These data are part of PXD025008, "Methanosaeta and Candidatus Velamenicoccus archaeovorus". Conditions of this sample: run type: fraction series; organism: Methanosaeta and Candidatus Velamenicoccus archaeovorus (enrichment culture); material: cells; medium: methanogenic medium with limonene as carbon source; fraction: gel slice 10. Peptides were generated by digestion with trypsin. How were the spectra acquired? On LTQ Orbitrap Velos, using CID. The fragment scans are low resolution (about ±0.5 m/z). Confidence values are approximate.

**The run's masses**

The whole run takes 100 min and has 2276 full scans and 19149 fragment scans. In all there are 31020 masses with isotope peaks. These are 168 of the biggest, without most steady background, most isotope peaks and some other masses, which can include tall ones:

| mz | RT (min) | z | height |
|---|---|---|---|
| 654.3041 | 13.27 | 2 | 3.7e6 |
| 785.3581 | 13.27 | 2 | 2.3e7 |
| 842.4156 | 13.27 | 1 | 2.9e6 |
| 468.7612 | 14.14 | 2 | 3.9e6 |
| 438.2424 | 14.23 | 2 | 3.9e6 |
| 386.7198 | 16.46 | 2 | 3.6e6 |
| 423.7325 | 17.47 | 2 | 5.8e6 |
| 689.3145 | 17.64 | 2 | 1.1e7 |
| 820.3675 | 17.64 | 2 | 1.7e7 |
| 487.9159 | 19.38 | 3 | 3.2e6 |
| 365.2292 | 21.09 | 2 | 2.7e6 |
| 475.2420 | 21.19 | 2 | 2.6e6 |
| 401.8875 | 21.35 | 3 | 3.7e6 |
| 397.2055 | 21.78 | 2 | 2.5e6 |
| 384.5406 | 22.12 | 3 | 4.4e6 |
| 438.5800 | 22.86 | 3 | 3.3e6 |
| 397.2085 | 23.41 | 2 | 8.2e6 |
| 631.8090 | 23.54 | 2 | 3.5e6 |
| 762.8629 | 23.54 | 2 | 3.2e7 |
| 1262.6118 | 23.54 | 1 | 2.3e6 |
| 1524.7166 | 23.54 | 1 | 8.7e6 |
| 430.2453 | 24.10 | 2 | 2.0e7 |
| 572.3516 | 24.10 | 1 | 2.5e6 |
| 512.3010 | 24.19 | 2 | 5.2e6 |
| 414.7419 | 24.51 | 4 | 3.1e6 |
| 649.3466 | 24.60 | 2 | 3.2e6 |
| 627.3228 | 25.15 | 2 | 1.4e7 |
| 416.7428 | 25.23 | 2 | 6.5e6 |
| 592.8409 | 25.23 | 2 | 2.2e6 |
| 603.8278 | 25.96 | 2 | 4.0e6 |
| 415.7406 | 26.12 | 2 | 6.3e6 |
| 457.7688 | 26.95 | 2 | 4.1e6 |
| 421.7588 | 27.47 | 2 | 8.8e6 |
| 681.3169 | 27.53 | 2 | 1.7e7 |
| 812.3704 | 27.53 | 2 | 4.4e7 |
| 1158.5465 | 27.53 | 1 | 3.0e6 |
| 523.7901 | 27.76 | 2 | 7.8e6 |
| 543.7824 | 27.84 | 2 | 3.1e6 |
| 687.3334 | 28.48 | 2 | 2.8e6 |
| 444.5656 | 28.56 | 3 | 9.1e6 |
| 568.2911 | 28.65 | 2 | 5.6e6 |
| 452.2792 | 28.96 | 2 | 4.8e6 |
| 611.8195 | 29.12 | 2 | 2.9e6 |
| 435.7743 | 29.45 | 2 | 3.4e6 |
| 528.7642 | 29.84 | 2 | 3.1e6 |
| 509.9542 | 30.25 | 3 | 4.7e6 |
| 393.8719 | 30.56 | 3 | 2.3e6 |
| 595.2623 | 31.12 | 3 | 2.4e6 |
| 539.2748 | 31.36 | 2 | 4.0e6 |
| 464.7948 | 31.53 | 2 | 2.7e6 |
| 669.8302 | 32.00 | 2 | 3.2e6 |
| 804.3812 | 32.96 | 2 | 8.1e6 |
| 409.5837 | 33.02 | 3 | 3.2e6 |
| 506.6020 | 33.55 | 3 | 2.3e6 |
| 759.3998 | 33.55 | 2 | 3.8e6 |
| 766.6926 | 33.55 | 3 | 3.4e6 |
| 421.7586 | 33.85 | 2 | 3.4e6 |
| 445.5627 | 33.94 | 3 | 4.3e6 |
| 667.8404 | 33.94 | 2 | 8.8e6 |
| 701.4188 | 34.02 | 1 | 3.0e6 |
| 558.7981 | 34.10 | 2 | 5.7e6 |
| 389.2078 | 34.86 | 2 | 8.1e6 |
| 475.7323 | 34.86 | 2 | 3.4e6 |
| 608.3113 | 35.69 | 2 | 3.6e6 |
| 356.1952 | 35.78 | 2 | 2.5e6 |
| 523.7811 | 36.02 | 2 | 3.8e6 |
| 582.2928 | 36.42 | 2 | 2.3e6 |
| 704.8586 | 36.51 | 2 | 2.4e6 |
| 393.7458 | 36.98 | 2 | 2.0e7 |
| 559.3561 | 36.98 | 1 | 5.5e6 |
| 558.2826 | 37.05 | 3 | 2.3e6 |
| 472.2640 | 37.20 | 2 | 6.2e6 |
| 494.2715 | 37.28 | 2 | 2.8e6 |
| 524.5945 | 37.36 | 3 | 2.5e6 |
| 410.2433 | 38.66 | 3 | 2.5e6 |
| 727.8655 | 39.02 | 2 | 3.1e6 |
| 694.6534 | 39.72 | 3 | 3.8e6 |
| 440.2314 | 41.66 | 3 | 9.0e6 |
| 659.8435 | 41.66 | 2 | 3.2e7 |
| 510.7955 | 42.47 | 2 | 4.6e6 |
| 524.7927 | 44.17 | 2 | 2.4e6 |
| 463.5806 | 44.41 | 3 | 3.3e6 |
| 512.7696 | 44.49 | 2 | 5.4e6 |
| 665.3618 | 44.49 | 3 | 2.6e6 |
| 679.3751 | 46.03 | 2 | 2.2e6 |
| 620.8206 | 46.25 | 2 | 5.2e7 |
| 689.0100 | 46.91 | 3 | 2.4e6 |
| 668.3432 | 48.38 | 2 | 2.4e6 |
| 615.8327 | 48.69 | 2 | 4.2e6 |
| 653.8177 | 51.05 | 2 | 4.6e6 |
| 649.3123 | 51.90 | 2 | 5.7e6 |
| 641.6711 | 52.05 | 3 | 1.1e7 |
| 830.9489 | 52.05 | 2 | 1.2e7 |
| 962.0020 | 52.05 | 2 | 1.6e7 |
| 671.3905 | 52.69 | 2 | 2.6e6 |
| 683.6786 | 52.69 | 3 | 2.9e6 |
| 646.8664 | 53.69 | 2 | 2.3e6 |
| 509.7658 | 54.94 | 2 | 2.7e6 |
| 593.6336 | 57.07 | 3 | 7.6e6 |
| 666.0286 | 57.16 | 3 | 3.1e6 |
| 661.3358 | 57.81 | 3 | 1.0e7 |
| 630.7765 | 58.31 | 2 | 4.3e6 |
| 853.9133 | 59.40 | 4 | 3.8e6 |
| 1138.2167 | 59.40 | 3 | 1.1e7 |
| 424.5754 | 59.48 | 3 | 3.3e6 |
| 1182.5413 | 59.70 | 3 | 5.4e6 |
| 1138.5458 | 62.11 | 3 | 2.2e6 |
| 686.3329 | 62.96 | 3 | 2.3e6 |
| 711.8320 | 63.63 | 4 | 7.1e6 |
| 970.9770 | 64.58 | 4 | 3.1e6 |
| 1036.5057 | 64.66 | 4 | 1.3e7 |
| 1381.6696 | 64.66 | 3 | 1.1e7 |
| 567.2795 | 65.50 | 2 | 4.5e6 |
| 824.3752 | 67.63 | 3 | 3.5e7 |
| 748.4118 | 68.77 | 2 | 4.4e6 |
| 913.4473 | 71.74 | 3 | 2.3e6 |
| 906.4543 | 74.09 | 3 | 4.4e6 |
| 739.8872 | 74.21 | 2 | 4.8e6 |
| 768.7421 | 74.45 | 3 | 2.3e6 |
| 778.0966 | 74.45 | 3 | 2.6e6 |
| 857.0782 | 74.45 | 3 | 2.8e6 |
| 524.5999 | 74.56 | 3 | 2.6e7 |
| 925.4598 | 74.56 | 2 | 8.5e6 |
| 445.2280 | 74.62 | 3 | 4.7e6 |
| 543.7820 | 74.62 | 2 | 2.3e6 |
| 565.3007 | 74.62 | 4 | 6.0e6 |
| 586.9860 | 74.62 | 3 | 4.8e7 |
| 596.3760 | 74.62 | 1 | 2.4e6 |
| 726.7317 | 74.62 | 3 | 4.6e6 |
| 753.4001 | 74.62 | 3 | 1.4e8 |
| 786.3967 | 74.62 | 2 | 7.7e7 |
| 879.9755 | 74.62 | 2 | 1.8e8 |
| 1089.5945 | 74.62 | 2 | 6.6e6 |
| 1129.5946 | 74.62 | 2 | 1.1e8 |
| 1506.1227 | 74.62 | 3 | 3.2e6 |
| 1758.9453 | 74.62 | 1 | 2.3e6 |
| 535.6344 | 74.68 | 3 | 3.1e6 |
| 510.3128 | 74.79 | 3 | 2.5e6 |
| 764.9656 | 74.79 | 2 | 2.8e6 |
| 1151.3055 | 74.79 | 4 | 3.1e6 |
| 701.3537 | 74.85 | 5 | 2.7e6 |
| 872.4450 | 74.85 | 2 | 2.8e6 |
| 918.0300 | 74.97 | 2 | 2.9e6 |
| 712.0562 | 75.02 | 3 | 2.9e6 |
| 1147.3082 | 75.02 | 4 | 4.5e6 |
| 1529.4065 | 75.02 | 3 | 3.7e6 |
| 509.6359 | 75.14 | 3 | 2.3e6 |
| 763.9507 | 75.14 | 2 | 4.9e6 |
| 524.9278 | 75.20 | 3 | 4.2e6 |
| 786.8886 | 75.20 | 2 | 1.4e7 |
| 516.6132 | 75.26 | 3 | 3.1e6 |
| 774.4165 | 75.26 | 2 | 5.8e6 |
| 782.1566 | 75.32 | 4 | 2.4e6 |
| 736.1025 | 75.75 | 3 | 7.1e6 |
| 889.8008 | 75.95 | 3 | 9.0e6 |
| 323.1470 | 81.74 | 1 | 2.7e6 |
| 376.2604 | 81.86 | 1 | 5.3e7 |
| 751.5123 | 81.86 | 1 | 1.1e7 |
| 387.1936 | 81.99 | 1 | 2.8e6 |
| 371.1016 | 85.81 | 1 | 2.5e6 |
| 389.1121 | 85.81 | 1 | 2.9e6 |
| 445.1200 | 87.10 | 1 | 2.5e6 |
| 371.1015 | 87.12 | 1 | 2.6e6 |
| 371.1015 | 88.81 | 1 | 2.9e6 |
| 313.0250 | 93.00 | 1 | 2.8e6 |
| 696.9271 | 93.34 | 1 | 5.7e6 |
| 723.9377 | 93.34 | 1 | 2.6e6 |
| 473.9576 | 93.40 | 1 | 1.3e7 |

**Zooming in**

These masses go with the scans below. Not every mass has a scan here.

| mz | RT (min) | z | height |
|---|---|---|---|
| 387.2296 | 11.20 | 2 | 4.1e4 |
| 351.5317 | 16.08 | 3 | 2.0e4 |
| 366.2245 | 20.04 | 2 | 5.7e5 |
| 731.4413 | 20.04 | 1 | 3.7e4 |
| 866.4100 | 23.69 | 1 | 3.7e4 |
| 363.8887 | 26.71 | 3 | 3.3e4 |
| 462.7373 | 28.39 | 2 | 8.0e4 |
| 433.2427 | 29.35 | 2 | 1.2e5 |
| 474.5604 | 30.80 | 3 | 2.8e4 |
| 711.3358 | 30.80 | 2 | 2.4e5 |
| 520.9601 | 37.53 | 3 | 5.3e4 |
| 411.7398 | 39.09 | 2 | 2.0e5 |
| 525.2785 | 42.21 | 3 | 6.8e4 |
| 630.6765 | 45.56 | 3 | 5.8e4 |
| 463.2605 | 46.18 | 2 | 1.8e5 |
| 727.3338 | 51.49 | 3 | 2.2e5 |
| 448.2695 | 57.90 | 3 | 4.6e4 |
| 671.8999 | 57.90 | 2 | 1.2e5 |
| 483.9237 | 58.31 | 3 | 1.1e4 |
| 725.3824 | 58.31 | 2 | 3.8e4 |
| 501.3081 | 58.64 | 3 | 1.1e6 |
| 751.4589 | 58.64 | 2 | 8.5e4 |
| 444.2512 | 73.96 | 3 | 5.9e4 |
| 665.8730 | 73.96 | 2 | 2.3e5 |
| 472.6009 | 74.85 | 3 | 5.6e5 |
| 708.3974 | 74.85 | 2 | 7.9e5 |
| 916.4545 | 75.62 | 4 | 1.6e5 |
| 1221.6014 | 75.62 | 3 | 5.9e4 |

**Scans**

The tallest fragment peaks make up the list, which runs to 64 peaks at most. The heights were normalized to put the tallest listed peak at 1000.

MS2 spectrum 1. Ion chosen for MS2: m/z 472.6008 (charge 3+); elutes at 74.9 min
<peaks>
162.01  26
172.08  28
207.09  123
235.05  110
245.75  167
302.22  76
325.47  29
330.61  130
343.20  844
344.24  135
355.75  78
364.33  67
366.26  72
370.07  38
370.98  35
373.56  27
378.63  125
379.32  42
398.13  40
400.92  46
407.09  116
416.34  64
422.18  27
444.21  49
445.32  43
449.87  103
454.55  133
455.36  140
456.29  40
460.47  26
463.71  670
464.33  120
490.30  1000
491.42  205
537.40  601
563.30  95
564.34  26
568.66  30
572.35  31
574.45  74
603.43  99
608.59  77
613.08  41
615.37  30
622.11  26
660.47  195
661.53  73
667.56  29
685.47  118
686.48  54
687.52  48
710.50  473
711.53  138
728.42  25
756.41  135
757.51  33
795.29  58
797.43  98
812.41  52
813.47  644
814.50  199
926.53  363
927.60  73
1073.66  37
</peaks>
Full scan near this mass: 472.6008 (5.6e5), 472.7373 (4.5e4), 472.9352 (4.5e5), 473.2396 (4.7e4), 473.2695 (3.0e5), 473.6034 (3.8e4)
Candidate sequences:
#1 LSIEELAGLFPAR (confident)
Peak annotations: 172.08 is y3++, 245.75 is y4++, 302.22 is y5++, 330.61 is y6++, 343.20 is y3, 366.26 is y7++, 378.63 is b7++, 407.09 is b8++, 463.71 is b9++, 490.30 is y4, 491.42 is y4 13C, 537.40 is b10++, 572.35 is b5, 603.43 is y5, 608.59 is y11++, 660.47 is y6, 661.53 is y6 13C, 685.47 is b6, 686.48 is b6 13C, 756.41 is b7, 757.51 is b7 13C, 813.47 is b8, 814.50 is b8 13C, 926.53 is b9, 927.60 is b9 13C, 1073.66 is b10

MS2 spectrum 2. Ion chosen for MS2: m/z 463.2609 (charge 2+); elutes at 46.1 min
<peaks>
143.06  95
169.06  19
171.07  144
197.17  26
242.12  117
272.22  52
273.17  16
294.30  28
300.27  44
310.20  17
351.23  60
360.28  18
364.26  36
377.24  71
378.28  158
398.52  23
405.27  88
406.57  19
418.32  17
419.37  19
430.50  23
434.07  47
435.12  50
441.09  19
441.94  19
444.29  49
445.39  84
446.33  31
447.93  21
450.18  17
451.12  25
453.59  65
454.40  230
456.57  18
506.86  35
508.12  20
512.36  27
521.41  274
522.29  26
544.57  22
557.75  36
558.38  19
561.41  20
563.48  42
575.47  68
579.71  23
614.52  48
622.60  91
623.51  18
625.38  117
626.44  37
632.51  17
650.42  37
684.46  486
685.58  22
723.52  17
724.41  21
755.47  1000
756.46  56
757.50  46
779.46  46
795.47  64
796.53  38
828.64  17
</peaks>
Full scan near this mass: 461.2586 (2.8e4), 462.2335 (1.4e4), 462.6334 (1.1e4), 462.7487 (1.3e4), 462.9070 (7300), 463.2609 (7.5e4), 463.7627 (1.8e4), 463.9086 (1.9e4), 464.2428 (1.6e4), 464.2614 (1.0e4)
Candidate sequences:
#1 GLAYGLGFK (confident)
Peak annotations: 143.06 is a2, 171.07 is b2, 242.12 is b3, 294.30 is y2, 351.23 is y3, 377.24 is a4, 378.28 is y7++, 405.27 is b4, 444.29 is b5-H2O, 454.40 is parent-H2O++, 521.41 is y5, 522.29 is y5 13C, 575.47 is b6, 684.46 is y6, 685.58 is y6 13C, 755.47 is y7, 756.46 is y7 13C, 779.46 is b8

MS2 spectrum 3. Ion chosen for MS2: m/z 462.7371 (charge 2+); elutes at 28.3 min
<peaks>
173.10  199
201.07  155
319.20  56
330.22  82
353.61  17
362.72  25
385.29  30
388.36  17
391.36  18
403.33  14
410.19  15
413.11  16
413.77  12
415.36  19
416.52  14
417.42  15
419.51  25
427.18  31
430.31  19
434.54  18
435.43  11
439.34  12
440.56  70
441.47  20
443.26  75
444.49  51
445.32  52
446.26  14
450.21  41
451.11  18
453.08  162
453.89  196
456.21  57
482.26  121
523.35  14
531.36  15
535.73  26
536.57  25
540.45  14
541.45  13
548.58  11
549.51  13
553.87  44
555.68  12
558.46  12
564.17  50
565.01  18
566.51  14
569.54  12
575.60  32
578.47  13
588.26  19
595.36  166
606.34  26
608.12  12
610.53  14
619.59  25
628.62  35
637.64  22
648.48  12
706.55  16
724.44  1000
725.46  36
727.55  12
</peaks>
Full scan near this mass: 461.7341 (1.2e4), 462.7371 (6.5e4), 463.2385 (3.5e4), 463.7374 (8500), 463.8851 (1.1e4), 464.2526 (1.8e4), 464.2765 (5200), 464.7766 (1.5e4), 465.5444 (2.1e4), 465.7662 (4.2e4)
Candidate sequences:
#1 SIEIYN[+0.9840]GK (fairly confident)
Peak annotations: 173.10 is a2, 201.07 is b2, 319.20 is y3, 330.22 is b3, 362.72 is y6++, 443.26 is b4, 453.89 is parent-H2O++, 482.26 is y4, 595.36 is y5, 606.34 is b5, 724.44 is y6, 725.46 is y6 13C

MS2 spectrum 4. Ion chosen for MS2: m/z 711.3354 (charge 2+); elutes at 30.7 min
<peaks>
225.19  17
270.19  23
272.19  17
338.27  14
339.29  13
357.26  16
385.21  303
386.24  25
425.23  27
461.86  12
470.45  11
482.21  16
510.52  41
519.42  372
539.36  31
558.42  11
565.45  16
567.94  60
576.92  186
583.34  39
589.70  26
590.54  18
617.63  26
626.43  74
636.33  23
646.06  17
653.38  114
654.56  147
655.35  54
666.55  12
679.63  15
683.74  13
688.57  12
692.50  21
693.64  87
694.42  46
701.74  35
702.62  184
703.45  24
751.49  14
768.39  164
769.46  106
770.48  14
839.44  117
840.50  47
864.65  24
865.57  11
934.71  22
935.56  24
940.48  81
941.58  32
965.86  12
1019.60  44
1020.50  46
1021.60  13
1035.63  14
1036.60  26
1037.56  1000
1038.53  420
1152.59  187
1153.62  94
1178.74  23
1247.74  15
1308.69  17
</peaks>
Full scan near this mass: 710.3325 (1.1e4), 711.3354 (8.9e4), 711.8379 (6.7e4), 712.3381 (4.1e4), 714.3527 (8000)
Candidate sequences:
#1 IGVDPTADNNSYR (confident)
Peak annotations: 270.19 is b3, 338.27 is y2, 385.21 is b4, 386.24 is b4 13C, 425.23 is y3, 519.42 is y9++, 539.36 is y4, 567.94 is y10-H2O++, 576.92 is y10++, 583.34 is b6, 653.38 is y5, 654.56 is b7, 702.62 is parent-H2O++, 768.39 is y6, 769.46 is b8, 770.48 is b8 13C, 839.44 is y7, 840.50 is y7 13C, 940.48 is y8, 941.58 is y8 13C, 1019.60 is y9-H2O, 1020.50 is y9-NH3, 1021.60 is y9-NH3 13C, 1037.56 is y9, 1038.53 is y9 13C, 1152.59 is y10, 1153.62 is y10 13C

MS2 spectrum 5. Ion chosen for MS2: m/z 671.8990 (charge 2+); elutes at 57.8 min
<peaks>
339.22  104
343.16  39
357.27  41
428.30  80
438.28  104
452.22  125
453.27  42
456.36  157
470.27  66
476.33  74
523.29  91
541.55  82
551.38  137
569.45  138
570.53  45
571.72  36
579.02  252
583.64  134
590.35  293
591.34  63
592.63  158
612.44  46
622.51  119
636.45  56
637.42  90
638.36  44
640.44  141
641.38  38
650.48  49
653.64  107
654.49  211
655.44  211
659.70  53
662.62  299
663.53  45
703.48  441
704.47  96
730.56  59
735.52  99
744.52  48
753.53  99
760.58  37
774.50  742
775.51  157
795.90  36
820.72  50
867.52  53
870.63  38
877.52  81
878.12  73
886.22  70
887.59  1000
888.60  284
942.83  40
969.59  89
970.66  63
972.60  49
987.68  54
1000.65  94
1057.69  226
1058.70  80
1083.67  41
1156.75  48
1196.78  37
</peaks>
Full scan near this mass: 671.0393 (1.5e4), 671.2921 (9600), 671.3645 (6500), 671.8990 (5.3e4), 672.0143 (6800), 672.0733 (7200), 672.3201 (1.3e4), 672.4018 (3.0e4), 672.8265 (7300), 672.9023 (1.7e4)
Candidate sequences:
#1 VSVGIIALNDTLK (confident)
Peak annotations: 428.30 is a5, 438.28 is b5-H2O, 456.36 is b5, 476.33 is y4, 551.38 is b6-H2O, 569.45 is b6, 570.53 is b6 13C, 579.02 is y11++, 590.35 is y5, 591.34 is y5 13C, 612.44 is a7, 622.51 is y12++ or b7-H2O, 640.44 is b7, 641.38 is b7 13C, 703.48 is y6, 704.47 is y6 13C, 735.52 is b8-H2O, 753.53 is b8, 774.50 is y7, 775.51 is y7 13C, 867.52 is b9, 870.63 is y8-NH3, 887.59 is y8, 888.60 is y8 13C, 1000.65 is y9, 1057.69 is y10, 1058.70 is y10 13C, 1083.67 is b11, 1156.75 is y11, 1196.78 is b12

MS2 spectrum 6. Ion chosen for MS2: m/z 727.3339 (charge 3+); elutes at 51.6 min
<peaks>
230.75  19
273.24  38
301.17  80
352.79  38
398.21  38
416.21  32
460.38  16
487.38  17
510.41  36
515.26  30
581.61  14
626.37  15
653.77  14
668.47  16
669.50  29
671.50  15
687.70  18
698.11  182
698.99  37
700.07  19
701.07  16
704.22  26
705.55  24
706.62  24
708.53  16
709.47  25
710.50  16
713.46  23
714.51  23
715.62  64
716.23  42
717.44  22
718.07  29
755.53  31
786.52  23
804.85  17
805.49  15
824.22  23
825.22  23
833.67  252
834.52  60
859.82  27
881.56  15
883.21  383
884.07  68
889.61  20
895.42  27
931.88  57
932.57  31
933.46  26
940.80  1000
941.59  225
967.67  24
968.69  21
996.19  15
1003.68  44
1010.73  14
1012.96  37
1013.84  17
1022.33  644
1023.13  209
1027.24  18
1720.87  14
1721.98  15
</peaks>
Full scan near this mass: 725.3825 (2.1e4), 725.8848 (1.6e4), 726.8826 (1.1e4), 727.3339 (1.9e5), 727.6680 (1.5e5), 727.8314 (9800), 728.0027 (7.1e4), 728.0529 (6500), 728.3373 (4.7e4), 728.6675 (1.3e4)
Candidate sequences:
#1 HYDVGVDFVEISDEDRER (confident)
Peak annotations: 273.24 is a2, 301.17 is b2, 352.79 is y5++, 398.21 is b3-H2O, 416.21 is b3, 510.41 is y8++, 515.26 is b4, 669.50 is b17+++, 698.11 is y11++, 704.22 is y5, 755.53 is y12++, 786.52 is b7, 833.67 is y14++, 883.21 is y15++, 940.80 is y16++, 1003.68 is b17++, 1012.96 is y17-H2O++, 1022.33 is y17++

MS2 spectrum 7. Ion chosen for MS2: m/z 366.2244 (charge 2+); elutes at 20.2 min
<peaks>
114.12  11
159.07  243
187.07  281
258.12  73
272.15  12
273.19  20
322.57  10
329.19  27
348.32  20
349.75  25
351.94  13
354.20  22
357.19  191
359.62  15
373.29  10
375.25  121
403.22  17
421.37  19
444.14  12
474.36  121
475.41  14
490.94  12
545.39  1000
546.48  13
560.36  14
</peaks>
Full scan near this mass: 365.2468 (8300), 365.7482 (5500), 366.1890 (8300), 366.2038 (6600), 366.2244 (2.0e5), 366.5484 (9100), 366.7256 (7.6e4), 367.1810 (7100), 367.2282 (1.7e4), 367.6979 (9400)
Candidate sequences:
#1 SVAVSIR (confident)
Peak annotations: 159.07 is a2, 187.07 is b2, 258.12 is b3, 273.19 is y5++, 329.19 is a4, 375.25 is y3, 474.36 is y4, 475.41 is y4 13C, 545.39 is y5, 546.48 is y5 13C

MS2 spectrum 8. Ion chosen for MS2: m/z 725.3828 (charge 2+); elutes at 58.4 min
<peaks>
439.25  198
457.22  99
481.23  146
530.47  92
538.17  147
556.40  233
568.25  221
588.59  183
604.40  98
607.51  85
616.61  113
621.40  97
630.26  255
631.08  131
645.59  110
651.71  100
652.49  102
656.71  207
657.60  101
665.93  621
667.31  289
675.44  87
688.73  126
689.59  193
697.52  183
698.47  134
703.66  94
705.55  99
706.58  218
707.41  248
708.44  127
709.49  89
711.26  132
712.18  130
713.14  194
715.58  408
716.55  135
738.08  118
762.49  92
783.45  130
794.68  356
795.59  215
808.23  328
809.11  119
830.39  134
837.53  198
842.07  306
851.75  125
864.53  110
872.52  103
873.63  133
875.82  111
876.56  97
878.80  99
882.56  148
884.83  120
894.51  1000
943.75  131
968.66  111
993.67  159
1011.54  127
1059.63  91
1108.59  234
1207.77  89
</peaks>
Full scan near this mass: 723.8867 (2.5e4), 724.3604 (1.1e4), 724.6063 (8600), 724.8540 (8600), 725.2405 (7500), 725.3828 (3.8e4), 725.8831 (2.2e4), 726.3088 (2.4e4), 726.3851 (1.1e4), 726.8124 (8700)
Candidate sequences:
#1 EIVDVGGLVEYTR (confident)
Peak annotations: 439.25 is y3 or b4-H2O, 457.22 is b4, 538.17 is b5-H2O, 556.40 is b5, 568.25 is y4, 604.40 is y11++, 667.31 is y5, 783.45 is b8, 837.53 is y7, 864.53 is b9-H2O, 882.56 is b9, 894.51 is y8, 993.67 is y9 or b10-H2O, 1011.54 is b10, 1108.59 is y10, 1207.77 is y11

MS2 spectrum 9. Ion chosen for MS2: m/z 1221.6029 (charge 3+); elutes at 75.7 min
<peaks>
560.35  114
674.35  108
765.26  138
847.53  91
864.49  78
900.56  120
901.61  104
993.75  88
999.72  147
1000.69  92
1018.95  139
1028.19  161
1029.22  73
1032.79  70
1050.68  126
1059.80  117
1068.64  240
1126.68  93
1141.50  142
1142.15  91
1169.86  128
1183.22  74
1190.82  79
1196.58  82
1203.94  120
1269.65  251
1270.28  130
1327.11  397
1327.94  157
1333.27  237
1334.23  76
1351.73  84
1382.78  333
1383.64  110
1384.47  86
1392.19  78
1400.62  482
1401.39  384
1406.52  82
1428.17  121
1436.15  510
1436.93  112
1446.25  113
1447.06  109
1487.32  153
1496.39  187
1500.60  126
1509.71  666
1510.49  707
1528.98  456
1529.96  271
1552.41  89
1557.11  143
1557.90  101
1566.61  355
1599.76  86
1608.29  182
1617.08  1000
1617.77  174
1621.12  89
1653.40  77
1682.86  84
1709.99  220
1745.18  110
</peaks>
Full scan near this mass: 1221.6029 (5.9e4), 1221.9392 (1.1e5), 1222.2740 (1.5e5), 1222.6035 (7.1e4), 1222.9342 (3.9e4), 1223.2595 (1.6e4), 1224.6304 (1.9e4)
Candidate sequences:
#1 AAGTMTLFAFDAGQNLSEHTAPFDAVVQVLEGQAR (fairly confident)
Peak annotations: 560.35 is y5, 765.26 is y14++, 864.49 is b9, 900.56 is y8, 993.75 is b10-H2O, 999.72 is y9, 1000.69 is y9 13C, 1032.79 is b20++, 1126.68 is b11, 1141.50 is y21++, 1169.86 is y11, 1327.11 is y25++, 1382.78 is b14, 1383.64 is b14 13C, 1400.62 is y26++, 1436.15 is y27++, 1446.25 is b28++, 1509.71 is y28++, 1528.98 is y14, 1529.96 is y14 13C, 1552.41 is b30++, 1557.11 is y29-H2O++, 1599.76 is y15, 1617.08 is b31++, 1745.18 is b34++

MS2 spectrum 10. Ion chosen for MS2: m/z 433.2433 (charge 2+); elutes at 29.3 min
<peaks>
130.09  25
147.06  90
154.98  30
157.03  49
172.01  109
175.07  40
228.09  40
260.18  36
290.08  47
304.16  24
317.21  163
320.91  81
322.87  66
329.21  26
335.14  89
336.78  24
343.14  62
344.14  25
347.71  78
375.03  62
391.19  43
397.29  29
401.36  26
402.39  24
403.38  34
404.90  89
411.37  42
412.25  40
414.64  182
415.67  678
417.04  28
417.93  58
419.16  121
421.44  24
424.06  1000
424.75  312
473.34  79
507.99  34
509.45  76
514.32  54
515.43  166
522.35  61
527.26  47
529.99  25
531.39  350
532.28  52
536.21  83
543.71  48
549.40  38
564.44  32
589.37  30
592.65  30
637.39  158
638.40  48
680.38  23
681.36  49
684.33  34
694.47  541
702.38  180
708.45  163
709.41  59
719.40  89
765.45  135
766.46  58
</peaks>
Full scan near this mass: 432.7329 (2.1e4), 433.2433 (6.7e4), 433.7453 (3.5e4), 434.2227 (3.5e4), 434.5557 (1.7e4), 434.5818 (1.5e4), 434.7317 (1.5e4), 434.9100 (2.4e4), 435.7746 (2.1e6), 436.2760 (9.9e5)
Candidate sequences:
#1 GNYTLGIK (fairly confident)
Peak annotations: 130.09 is y1-NH3, 147.06 is y1, 154.98 is b2-NH3, 172.01 is b2, 260.18 is y2, 317.21 is y3, 335.14 is b3, 404.90 is y7++, 419.16 is b4-NH3, 424.06 is parent-H2O++, 514.32 is y5-NH3, 531.39 is y5, 549.40 is b5, 694.47 is y6, 702.38 is b7-NH3, 719.40 is b7

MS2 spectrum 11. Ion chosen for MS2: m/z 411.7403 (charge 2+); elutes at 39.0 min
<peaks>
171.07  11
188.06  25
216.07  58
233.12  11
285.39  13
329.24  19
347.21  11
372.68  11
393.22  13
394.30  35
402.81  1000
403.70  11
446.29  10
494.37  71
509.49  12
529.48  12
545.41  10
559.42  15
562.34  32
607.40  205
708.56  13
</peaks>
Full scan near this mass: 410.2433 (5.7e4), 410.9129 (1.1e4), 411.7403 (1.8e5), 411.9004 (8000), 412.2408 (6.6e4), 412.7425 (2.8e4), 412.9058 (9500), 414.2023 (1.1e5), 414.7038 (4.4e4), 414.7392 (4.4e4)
Candidate sequences:
#1 NTLFSIK (fairly confident)
Peak annotations: 188.06 is a2, 216.07 is b2, 347.21 is y3, 402.81 is parent-H2O++, 494.37 is y4, 607.40 is y5

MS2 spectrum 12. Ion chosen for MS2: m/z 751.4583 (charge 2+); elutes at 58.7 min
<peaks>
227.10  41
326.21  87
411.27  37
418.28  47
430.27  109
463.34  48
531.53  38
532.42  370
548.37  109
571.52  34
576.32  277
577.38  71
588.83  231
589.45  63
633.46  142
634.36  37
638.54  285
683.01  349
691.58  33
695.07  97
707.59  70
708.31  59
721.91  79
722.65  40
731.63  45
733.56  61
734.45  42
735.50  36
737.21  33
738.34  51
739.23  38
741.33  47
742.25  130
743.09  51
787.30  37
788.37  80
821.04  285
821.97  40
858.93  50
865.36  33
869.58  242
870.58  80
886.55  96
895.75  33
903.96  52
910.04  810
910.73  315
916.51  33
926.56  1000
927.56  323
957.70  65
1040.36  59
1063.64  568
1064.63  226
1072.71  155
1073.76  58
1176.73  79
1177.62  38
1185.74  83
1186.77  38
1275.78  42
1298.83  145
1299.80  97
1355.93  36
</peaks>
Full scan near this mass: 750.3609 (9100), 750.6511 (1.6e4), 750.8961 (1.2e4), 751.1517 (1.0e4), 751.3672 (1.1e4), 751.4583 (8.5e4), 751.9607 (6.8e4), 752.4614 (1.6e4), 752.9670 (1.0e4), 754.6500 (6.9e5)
Candidate sequences:
#1 ILVIHGPNLDLLGK (confident)
Peak annotations: 227.10 is b2, 326.21 is b3, 430.27 is y4, 532.42 is y10++, 548.37 is a5, 576.32 is b5, 577.38 is b5 13C, 588.83 is y11++, 633.46 is b6, 634.36 is b6 13C, 638.54 is y12++, 695.07 is y13++, 742.25 is parent-H2O++, 869.58 is y8, 870.58 is y8 13C, 926.56 is y9, 927.56 is y9 13C, 957.70 is b9, 1063.64 is y10, 1064.63 is y10 13C, 1072.71 is b10, 1073.76 is b10 13C, 1176.73 is y11, 1177.62 is y11 13C, 1185.74 is b11, 1186.77 is b11 13C, 1275.78 is y12, 1298.83 is b12, 1299.80 is b12 13C, 1355.93 is b13

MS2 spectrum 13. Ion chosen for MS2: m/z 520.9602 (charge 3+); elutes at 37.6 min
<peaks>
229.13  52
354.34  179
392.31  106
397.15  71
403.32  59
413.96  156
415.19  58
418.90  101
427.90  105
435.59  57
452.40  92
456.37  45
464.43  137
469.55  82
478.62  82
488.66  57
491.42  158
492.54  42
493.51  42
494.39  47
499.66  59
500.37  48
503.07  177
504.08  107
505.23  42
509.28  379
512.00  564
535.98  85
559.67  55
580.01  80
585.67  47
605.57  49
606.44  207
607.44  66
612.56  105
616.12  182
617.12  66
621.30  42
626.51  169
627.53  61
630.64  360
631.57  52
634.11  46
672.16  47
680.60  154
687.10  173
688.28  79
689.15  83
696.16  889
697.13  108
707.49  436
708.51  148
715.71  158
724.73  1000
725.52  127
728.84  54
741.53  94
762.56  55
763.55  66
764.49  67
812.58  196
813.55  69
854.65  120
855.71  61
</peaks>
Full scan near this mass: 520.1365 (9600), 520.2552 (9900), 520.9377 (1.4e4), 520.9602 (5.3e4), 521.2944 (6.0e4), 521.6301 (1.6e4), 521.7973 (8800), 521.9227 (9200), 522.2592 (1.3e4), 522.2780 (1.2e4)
Candidate sequences:
#1 LGMTKPLITDVGSTK (confident)
Peak annotations: 354.34 is y7++, 392.31 is y4, 403.32 is b4, 418.90 is b8-H2O++, 427.90 is b8++, 464.43 is y13+++, 469.55 is b9-H2O++, 478.62 is b9++, 491.42 is y5, 492.54 is y5 13C, 535.98 is b10++, 580.01 is y11++, 606.44 is y6, 607.44 is y6 13C, 630.64 is y12++, 687.10 is y13-H2O++, 696.16 is y13++, 707.49 is y7, 708.51 is y7 13C, 724.73 is y14++, 741.53 is b7, 854.65 is b8, 855.71 is b8 13C

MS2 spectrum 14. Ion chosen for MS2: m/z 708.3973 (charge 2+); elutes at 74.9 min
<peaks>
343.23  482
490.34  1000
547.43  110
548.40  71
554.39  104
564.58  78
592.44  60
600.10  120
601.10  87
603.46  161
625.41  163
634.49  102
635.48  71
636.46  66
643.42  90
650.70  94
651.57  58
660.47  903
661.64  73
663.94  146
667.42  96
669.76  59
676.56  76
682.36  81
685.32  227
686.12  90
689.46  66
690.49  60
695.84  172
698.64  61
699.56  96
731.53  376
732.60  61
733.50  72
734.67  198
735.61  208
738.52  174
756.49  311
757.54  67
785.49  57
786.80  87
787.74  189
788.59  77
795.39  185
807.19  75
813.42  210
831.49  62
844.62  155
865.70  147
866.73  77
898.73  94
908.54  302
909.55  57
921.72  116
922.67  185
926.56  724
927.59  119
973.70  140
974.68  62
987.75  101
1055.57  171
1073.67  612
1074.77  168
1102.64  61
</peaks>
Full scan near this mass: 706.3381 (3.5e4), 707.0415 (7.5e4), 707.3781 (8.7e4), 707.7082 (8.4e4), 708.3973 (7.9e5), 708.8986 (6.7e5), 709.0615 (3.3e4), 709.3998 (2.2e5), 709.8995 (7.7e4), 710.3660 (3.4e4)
Same neutral mass as scan 1, in a different charge state and at about the same time. Shared peaks include that scan's b7, b8, b9, b10, y3, y4, y5 and y6.
Candidate sequences:
#1 LSIEELAGLFPAR (confident)
Peak annotations: 343.23 is y3, 490.34 is y4, 554.39 is b5-H2O, 603.46 is y5, 660.47 is y6, 661.64 is y6 13C, 667.42 is b6-H2O, 685.32 is b6, 699.56 is parent-H2O++, 731.53 is y7, 732.60 is y7 13C, 738.52 is b7-H2O, 756.49 is b7, 757.54 is b7 13C, 785.49 is a8, 813.42 is b8, 844.62 is y8, 908.54 is b9-H2O, 909.55 is b9-H2O 13C, 926.56 is b9, 927.59 is b9 13C, 973.70 is y9, 974.68 is y9 13C, 1055.57 is b10-H2O, 1073.67 is b10, 1074.77 is b10 13C, 1102.64 is y10

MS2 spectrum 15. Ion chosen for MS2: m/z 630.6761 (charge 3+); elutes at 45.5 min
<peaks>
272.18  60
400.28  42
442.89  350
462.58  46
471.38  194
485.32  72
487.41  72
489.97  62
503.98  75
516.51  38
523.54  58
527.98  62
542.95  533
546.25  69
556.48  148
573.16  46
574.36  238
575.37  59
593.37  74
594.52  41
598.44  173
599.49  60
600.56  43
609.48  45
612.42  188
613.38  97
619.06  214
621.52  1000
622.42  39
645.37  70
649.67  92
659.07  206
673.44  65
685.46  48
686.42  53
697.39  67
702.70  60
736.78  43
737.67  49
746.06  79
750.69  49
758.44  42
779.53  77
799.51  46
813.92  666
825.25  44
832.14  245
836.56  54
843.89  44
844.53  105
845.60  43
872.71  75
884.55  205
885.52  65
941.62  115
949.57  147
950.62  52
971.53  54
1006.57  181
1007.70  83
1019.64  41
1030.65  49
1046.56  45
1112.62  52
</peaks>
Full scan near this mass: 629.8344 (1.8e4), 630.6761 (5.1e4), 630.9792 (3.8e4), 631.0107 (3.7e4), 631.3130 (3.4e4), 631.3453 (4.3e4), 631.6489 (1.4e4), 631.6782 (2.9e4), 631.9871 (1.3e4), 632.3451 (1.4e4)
Candidate sequences:
#1 KLYGMSVGLGPNVSSPVGK (confident)
Peak annotations: 400.28 is y4, 442.89 is y9++, 471.38 is y10++, 487.41 is y5, 503.98 is b10++, 527.98 is y11++, 556.48 is y12++, 574.36 is y6, 593.37 is b5, 609.48 is b12++, 649.67 is y14++, 659.07 is b13++, 673.44 is y7, 746.06 is b15++, 779.53 is b7, 836.56 is b8, 884.55 is y9, 885.52 is y9 13C, 941.62 is y10, 949.57 is b9, 950.62 is b9 13C, 1006.57 is b10, 1007.70 is b10 13C

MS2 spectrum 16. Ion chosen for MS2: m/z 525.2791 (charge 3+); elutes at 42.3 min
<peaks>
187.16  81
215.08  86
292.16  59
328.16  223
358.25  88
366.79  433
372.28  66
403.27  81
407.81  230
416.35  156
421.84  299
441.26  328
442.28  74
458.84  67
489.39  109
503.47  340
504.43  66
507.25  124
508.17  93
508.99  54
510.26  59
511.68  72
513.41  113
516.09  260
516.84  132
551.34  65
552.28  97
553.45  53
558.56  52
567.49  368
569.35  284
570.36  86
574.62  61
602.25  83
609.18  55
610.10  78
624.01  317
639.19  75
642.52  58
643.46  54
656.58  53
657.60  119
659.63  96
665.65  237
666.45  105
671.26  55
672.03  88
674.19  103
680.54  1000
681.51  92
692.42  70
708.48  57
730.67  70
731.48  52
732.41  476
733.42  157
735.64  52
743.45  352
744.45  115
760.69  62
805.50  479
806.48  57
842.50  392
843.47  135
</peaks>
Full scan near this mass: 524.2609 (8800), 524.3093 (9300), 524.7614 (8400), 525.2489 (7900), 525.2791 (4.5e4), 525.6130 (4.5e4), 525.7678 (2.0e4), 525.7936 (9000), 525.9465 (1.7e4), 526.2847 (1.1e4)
Candidate sequences:
#1 TLGKEDVVYQLATH (confident)
Peak annotations: 187.16 is a2, 215.08 is b2, 328.16 is y3, 366.79 is y6++, 416.35 is y7++, 421.84 is b8++, 441.26 is y4, 442.28 is y4 13C, 503.47 is b9++, 551.34 is y5-H2O, 552.28 is y5-NH3, 567.49 is b10++, 569.35 is y5, 570.36 is y5 13C, 624.01 is b11++, 659.63 is b12++, 680.54 is y12++, 732.41 is y6, 733.42 is y6 13C, 743.45 is b7, 744.45 is b7 13C, 842.50 is b8, 843.47 is b8 13C

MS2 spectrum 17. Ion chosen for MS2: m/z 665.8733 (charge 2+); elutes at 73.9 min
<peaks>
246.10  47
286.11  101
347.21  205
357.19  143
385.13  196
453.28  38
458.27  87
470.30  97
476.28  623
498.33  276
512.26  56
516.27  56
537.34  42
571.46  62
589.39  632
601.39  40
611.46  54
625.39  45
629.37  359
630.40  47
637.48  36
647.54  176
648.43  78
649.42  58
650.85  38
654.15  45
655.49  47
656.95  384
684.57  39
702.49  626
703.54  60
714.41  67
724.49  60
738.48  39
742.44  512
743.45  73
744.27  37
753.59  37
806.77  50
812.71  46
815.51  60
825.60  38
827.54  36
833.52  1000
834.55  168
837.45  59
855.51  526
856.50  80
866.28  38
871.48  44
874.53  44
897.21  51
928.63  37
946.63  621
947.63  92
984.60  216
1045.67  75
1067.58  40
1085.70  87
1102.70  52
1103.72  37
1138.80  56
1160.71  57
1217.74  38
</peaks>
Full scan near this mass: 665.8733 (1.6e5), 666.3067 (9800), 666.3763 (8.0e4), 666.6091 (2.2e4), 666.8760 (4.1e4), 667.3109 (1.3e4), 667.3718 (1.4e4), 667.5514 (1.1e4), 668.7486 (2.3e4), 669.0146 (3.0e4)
Candidate sequences:
#1 IGDVLMLLETAR (confident)
Peak annotations: 246.10 is y2, 286.11 is b3, 347.21 is y3, 357.19 is a4, 385.13 is b4, 458.27 is y4-H2O, 470.30 is a5, 476.28 is y4, 498.33 is b5, 589.39 is y5, 601.39 is a6, 611.46 is b6-H2O, 629.37 is b6, 630.40 is b6 13C, 656.95 is parent-H2O++, 702.49 is y6, 703.54 is y6 13C, 714.41 is a7, 724.49 is b7-H2O, 742.44 is b7, 743.45 is b7 13C, 815.51 is y7-H2O, 827.54 is a8, 833.52 is y7, 834.55 is y7 13C, 837.45 is b8-H2O, 855.51 is b8, 856.50 is b8 13C, 928.63 is y8-H2O, 946.63 is y8, 947.63 is y8 13C, 984.60 is b9, 1045.67 is y9, 1067.58 is b10-H2O, 1085.70 is b10, 1138.80 is b11-H2O, 1160.71 is y10, 1217.74 is y11

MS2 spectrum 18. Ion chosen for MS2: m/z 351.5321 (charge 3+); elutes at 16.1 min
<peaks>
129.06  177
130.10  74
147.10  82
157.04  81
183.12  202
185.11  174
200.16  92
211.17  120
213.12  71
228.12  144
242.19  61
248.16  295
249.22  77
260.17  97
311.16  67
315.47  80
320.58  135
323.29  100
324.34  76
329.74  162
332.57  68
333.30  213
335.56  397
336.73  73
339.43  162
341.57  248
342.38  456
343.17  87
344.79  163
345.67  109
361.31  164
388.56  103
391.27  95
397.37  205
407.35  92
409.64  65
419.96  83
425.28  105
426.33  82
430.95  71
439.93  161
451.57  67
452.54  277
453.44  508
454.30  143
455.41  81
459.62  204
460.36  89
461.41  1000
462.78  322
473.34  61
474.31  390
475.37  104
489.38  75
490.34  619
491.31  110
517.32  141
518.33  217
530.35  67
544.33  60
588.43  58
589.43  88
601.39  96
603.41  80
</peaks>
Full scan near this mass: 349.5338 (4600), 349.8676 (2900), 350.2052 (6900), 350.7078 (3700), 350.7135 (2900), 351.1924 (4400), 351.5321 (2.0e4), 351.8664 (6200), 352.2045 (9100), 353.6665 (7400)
Candidate sequences:
#1 MKKEEFLK (confident)
Peak annotations: 129.06 is y1-H2O, 147.10 is y1, 260.17 is y2 or b2, 333.30 is y5++, 397.37 is b6++ or y6++, 407.35 is y3, 461.41 is y7++, 517.32 is b4

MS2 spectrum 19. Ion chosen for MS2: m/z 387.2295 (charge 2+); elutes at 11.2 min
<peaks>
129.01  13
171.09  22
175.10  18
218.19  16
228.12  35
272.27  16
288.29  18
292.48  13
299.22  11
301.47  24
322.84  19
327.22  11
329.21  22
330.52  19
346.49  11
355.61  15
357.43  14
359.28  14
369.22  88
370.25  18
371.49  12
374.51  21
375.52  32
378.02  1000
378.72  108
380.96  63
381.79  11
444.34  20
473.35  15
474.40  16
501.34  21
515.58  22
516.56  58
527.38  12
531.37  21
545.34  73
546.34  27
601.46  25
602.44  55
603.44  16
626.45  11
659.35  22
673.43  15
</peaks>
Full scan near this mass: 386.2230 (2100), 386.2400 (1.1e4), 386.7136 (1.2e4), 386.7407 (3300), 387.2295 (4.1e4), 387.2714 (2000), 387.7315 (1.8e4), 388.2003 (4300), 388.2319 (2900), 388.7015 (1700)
Candidate sequences: no reliable match

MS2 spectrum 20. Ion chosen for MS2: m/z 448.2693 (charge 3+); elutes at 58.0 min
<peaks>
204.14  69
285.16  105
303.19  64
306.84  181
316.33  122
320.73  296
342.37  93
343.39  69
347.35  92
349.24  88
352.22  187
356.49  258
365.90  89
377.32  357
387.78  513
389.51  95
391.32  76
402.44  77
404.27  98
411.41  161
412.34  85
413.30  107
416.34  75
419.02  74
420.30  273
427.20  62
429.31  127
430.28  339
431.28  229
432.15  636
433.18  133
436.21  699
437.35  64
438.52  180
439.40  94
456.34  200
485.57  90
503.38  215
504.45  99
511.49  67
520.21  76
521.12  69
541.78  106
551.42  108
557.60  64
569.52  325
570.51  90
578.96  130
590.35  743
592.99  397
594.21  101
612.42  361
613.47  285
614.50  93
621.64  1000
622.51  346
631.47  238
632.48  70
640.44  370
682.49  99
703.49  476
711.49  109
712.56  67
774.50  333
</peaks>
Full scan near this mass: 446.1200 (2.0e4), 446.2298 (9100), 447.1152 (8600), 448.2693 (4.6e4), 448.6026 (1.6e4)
Same neutral mass as scan 5, at another charge and at about the same time. Recurring here: scan 5's b5, b6, b7, y5, y6, y7 and y11++.
Candidate sequences:
#1 VSVGIIALNDTLK (confident)
Peak annotations: 285.16 is b6++, 320.73 is b7++, 352.22 is y6++, 377.32 is b8++, 387.78 is y7++, 456.34 is b5, 551.42 is b6-H2O, 569.52 is b6, 570.51 is b6 13C, 578.96 is y11++, 590.35 is y5, 640.44 is b7, 703.49 is y6, 774.50 is y7

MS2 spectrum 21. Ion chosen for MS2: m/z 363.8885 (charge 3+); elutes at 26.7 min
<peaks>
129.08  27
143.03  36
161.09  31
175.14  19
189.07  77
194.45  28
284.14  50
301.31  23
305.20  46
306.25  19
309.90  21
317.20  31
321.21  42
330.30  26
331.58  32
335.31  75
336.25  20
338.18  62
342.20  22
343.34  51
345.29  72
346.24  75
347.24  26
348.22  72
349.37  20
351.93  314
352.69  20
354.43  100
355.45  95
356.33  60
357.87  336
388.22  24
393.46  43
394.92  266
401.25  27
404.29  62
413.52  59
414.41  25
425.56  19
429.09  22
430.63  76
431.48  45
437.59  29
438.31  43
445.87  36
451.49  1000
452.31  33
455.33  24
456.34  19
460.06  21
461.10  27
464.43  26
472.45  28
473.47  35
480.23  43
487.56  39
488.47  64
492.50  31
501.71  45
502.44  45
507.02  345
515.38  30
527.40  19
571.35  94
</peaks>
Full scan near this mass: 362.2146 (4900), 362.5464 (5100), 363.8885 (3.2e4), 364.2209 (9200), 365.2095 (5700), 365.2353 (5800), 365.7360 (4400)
Candidate sequences: unknown

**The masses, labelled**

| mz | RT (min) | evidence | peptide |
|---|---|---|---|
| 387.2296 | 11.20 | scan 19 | no label |
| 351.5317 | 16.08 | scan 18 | MKKEEFLK |
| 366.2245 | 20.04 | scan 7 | SVAVSIR |
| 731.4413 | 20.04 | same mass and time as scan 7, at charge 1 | SVAVSIR |
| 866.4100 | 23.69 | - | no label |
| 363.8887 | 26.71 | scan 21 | no label |
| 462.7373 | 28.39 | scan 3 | SIEIYN[+0.9840]GK |
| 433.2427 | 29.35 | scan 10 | GNYTLGIK |
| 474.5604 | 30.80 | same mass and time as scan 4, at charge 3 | IGVDPTADNNSYR |
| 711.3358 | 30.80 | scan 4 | IGVDPTADNNSYR |
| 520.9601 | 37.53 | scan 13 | LGMTKPLITDVGSTK |
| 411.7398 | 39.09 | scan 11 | NTLFSIK |
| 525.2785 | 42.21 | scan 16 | TLGKEDVVYQLATH |
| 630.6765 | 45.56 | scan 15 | KLYGMSVGLGPNVSSPVGK |
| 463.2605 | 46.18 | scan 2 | GLAYGLGFK |
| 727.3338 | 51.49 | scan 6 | HYDVGVDFVEISDEDRER |
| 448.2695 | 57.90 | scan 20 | VSVGIIALNDTLK |
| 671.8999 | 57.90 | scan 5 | VSVGIIALNDTLK |
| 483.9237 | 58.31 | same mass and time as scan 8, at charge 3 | EIVDVGGLVEYTR |
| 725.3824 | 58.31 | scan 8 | EIVDVGGLVEYTR |
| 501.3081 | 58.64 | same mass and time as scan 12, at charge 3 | ILVIHGPNLDLLGK |
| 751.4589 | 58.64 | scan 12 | ILVIHGPNLDLLGK |
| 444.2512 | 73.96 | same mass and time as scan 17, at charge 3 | IGDVLMLLETAR |
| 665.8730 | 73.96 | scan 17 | IGDVLMLLETAR |
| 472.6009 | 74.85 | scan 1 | LSIEELAGLFPAR |
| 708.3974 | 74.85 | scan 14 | LSIEELAGLFPAR |
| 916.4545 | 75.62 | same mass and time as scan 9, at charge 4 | AAGTMTLFAFDAGQNLSEHTAPFDAVVQVLEGQAR |
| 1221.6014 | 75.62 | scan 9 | AAGTMTLFAFDAGQNLSEHTAPFDAVVQVLEGQAR |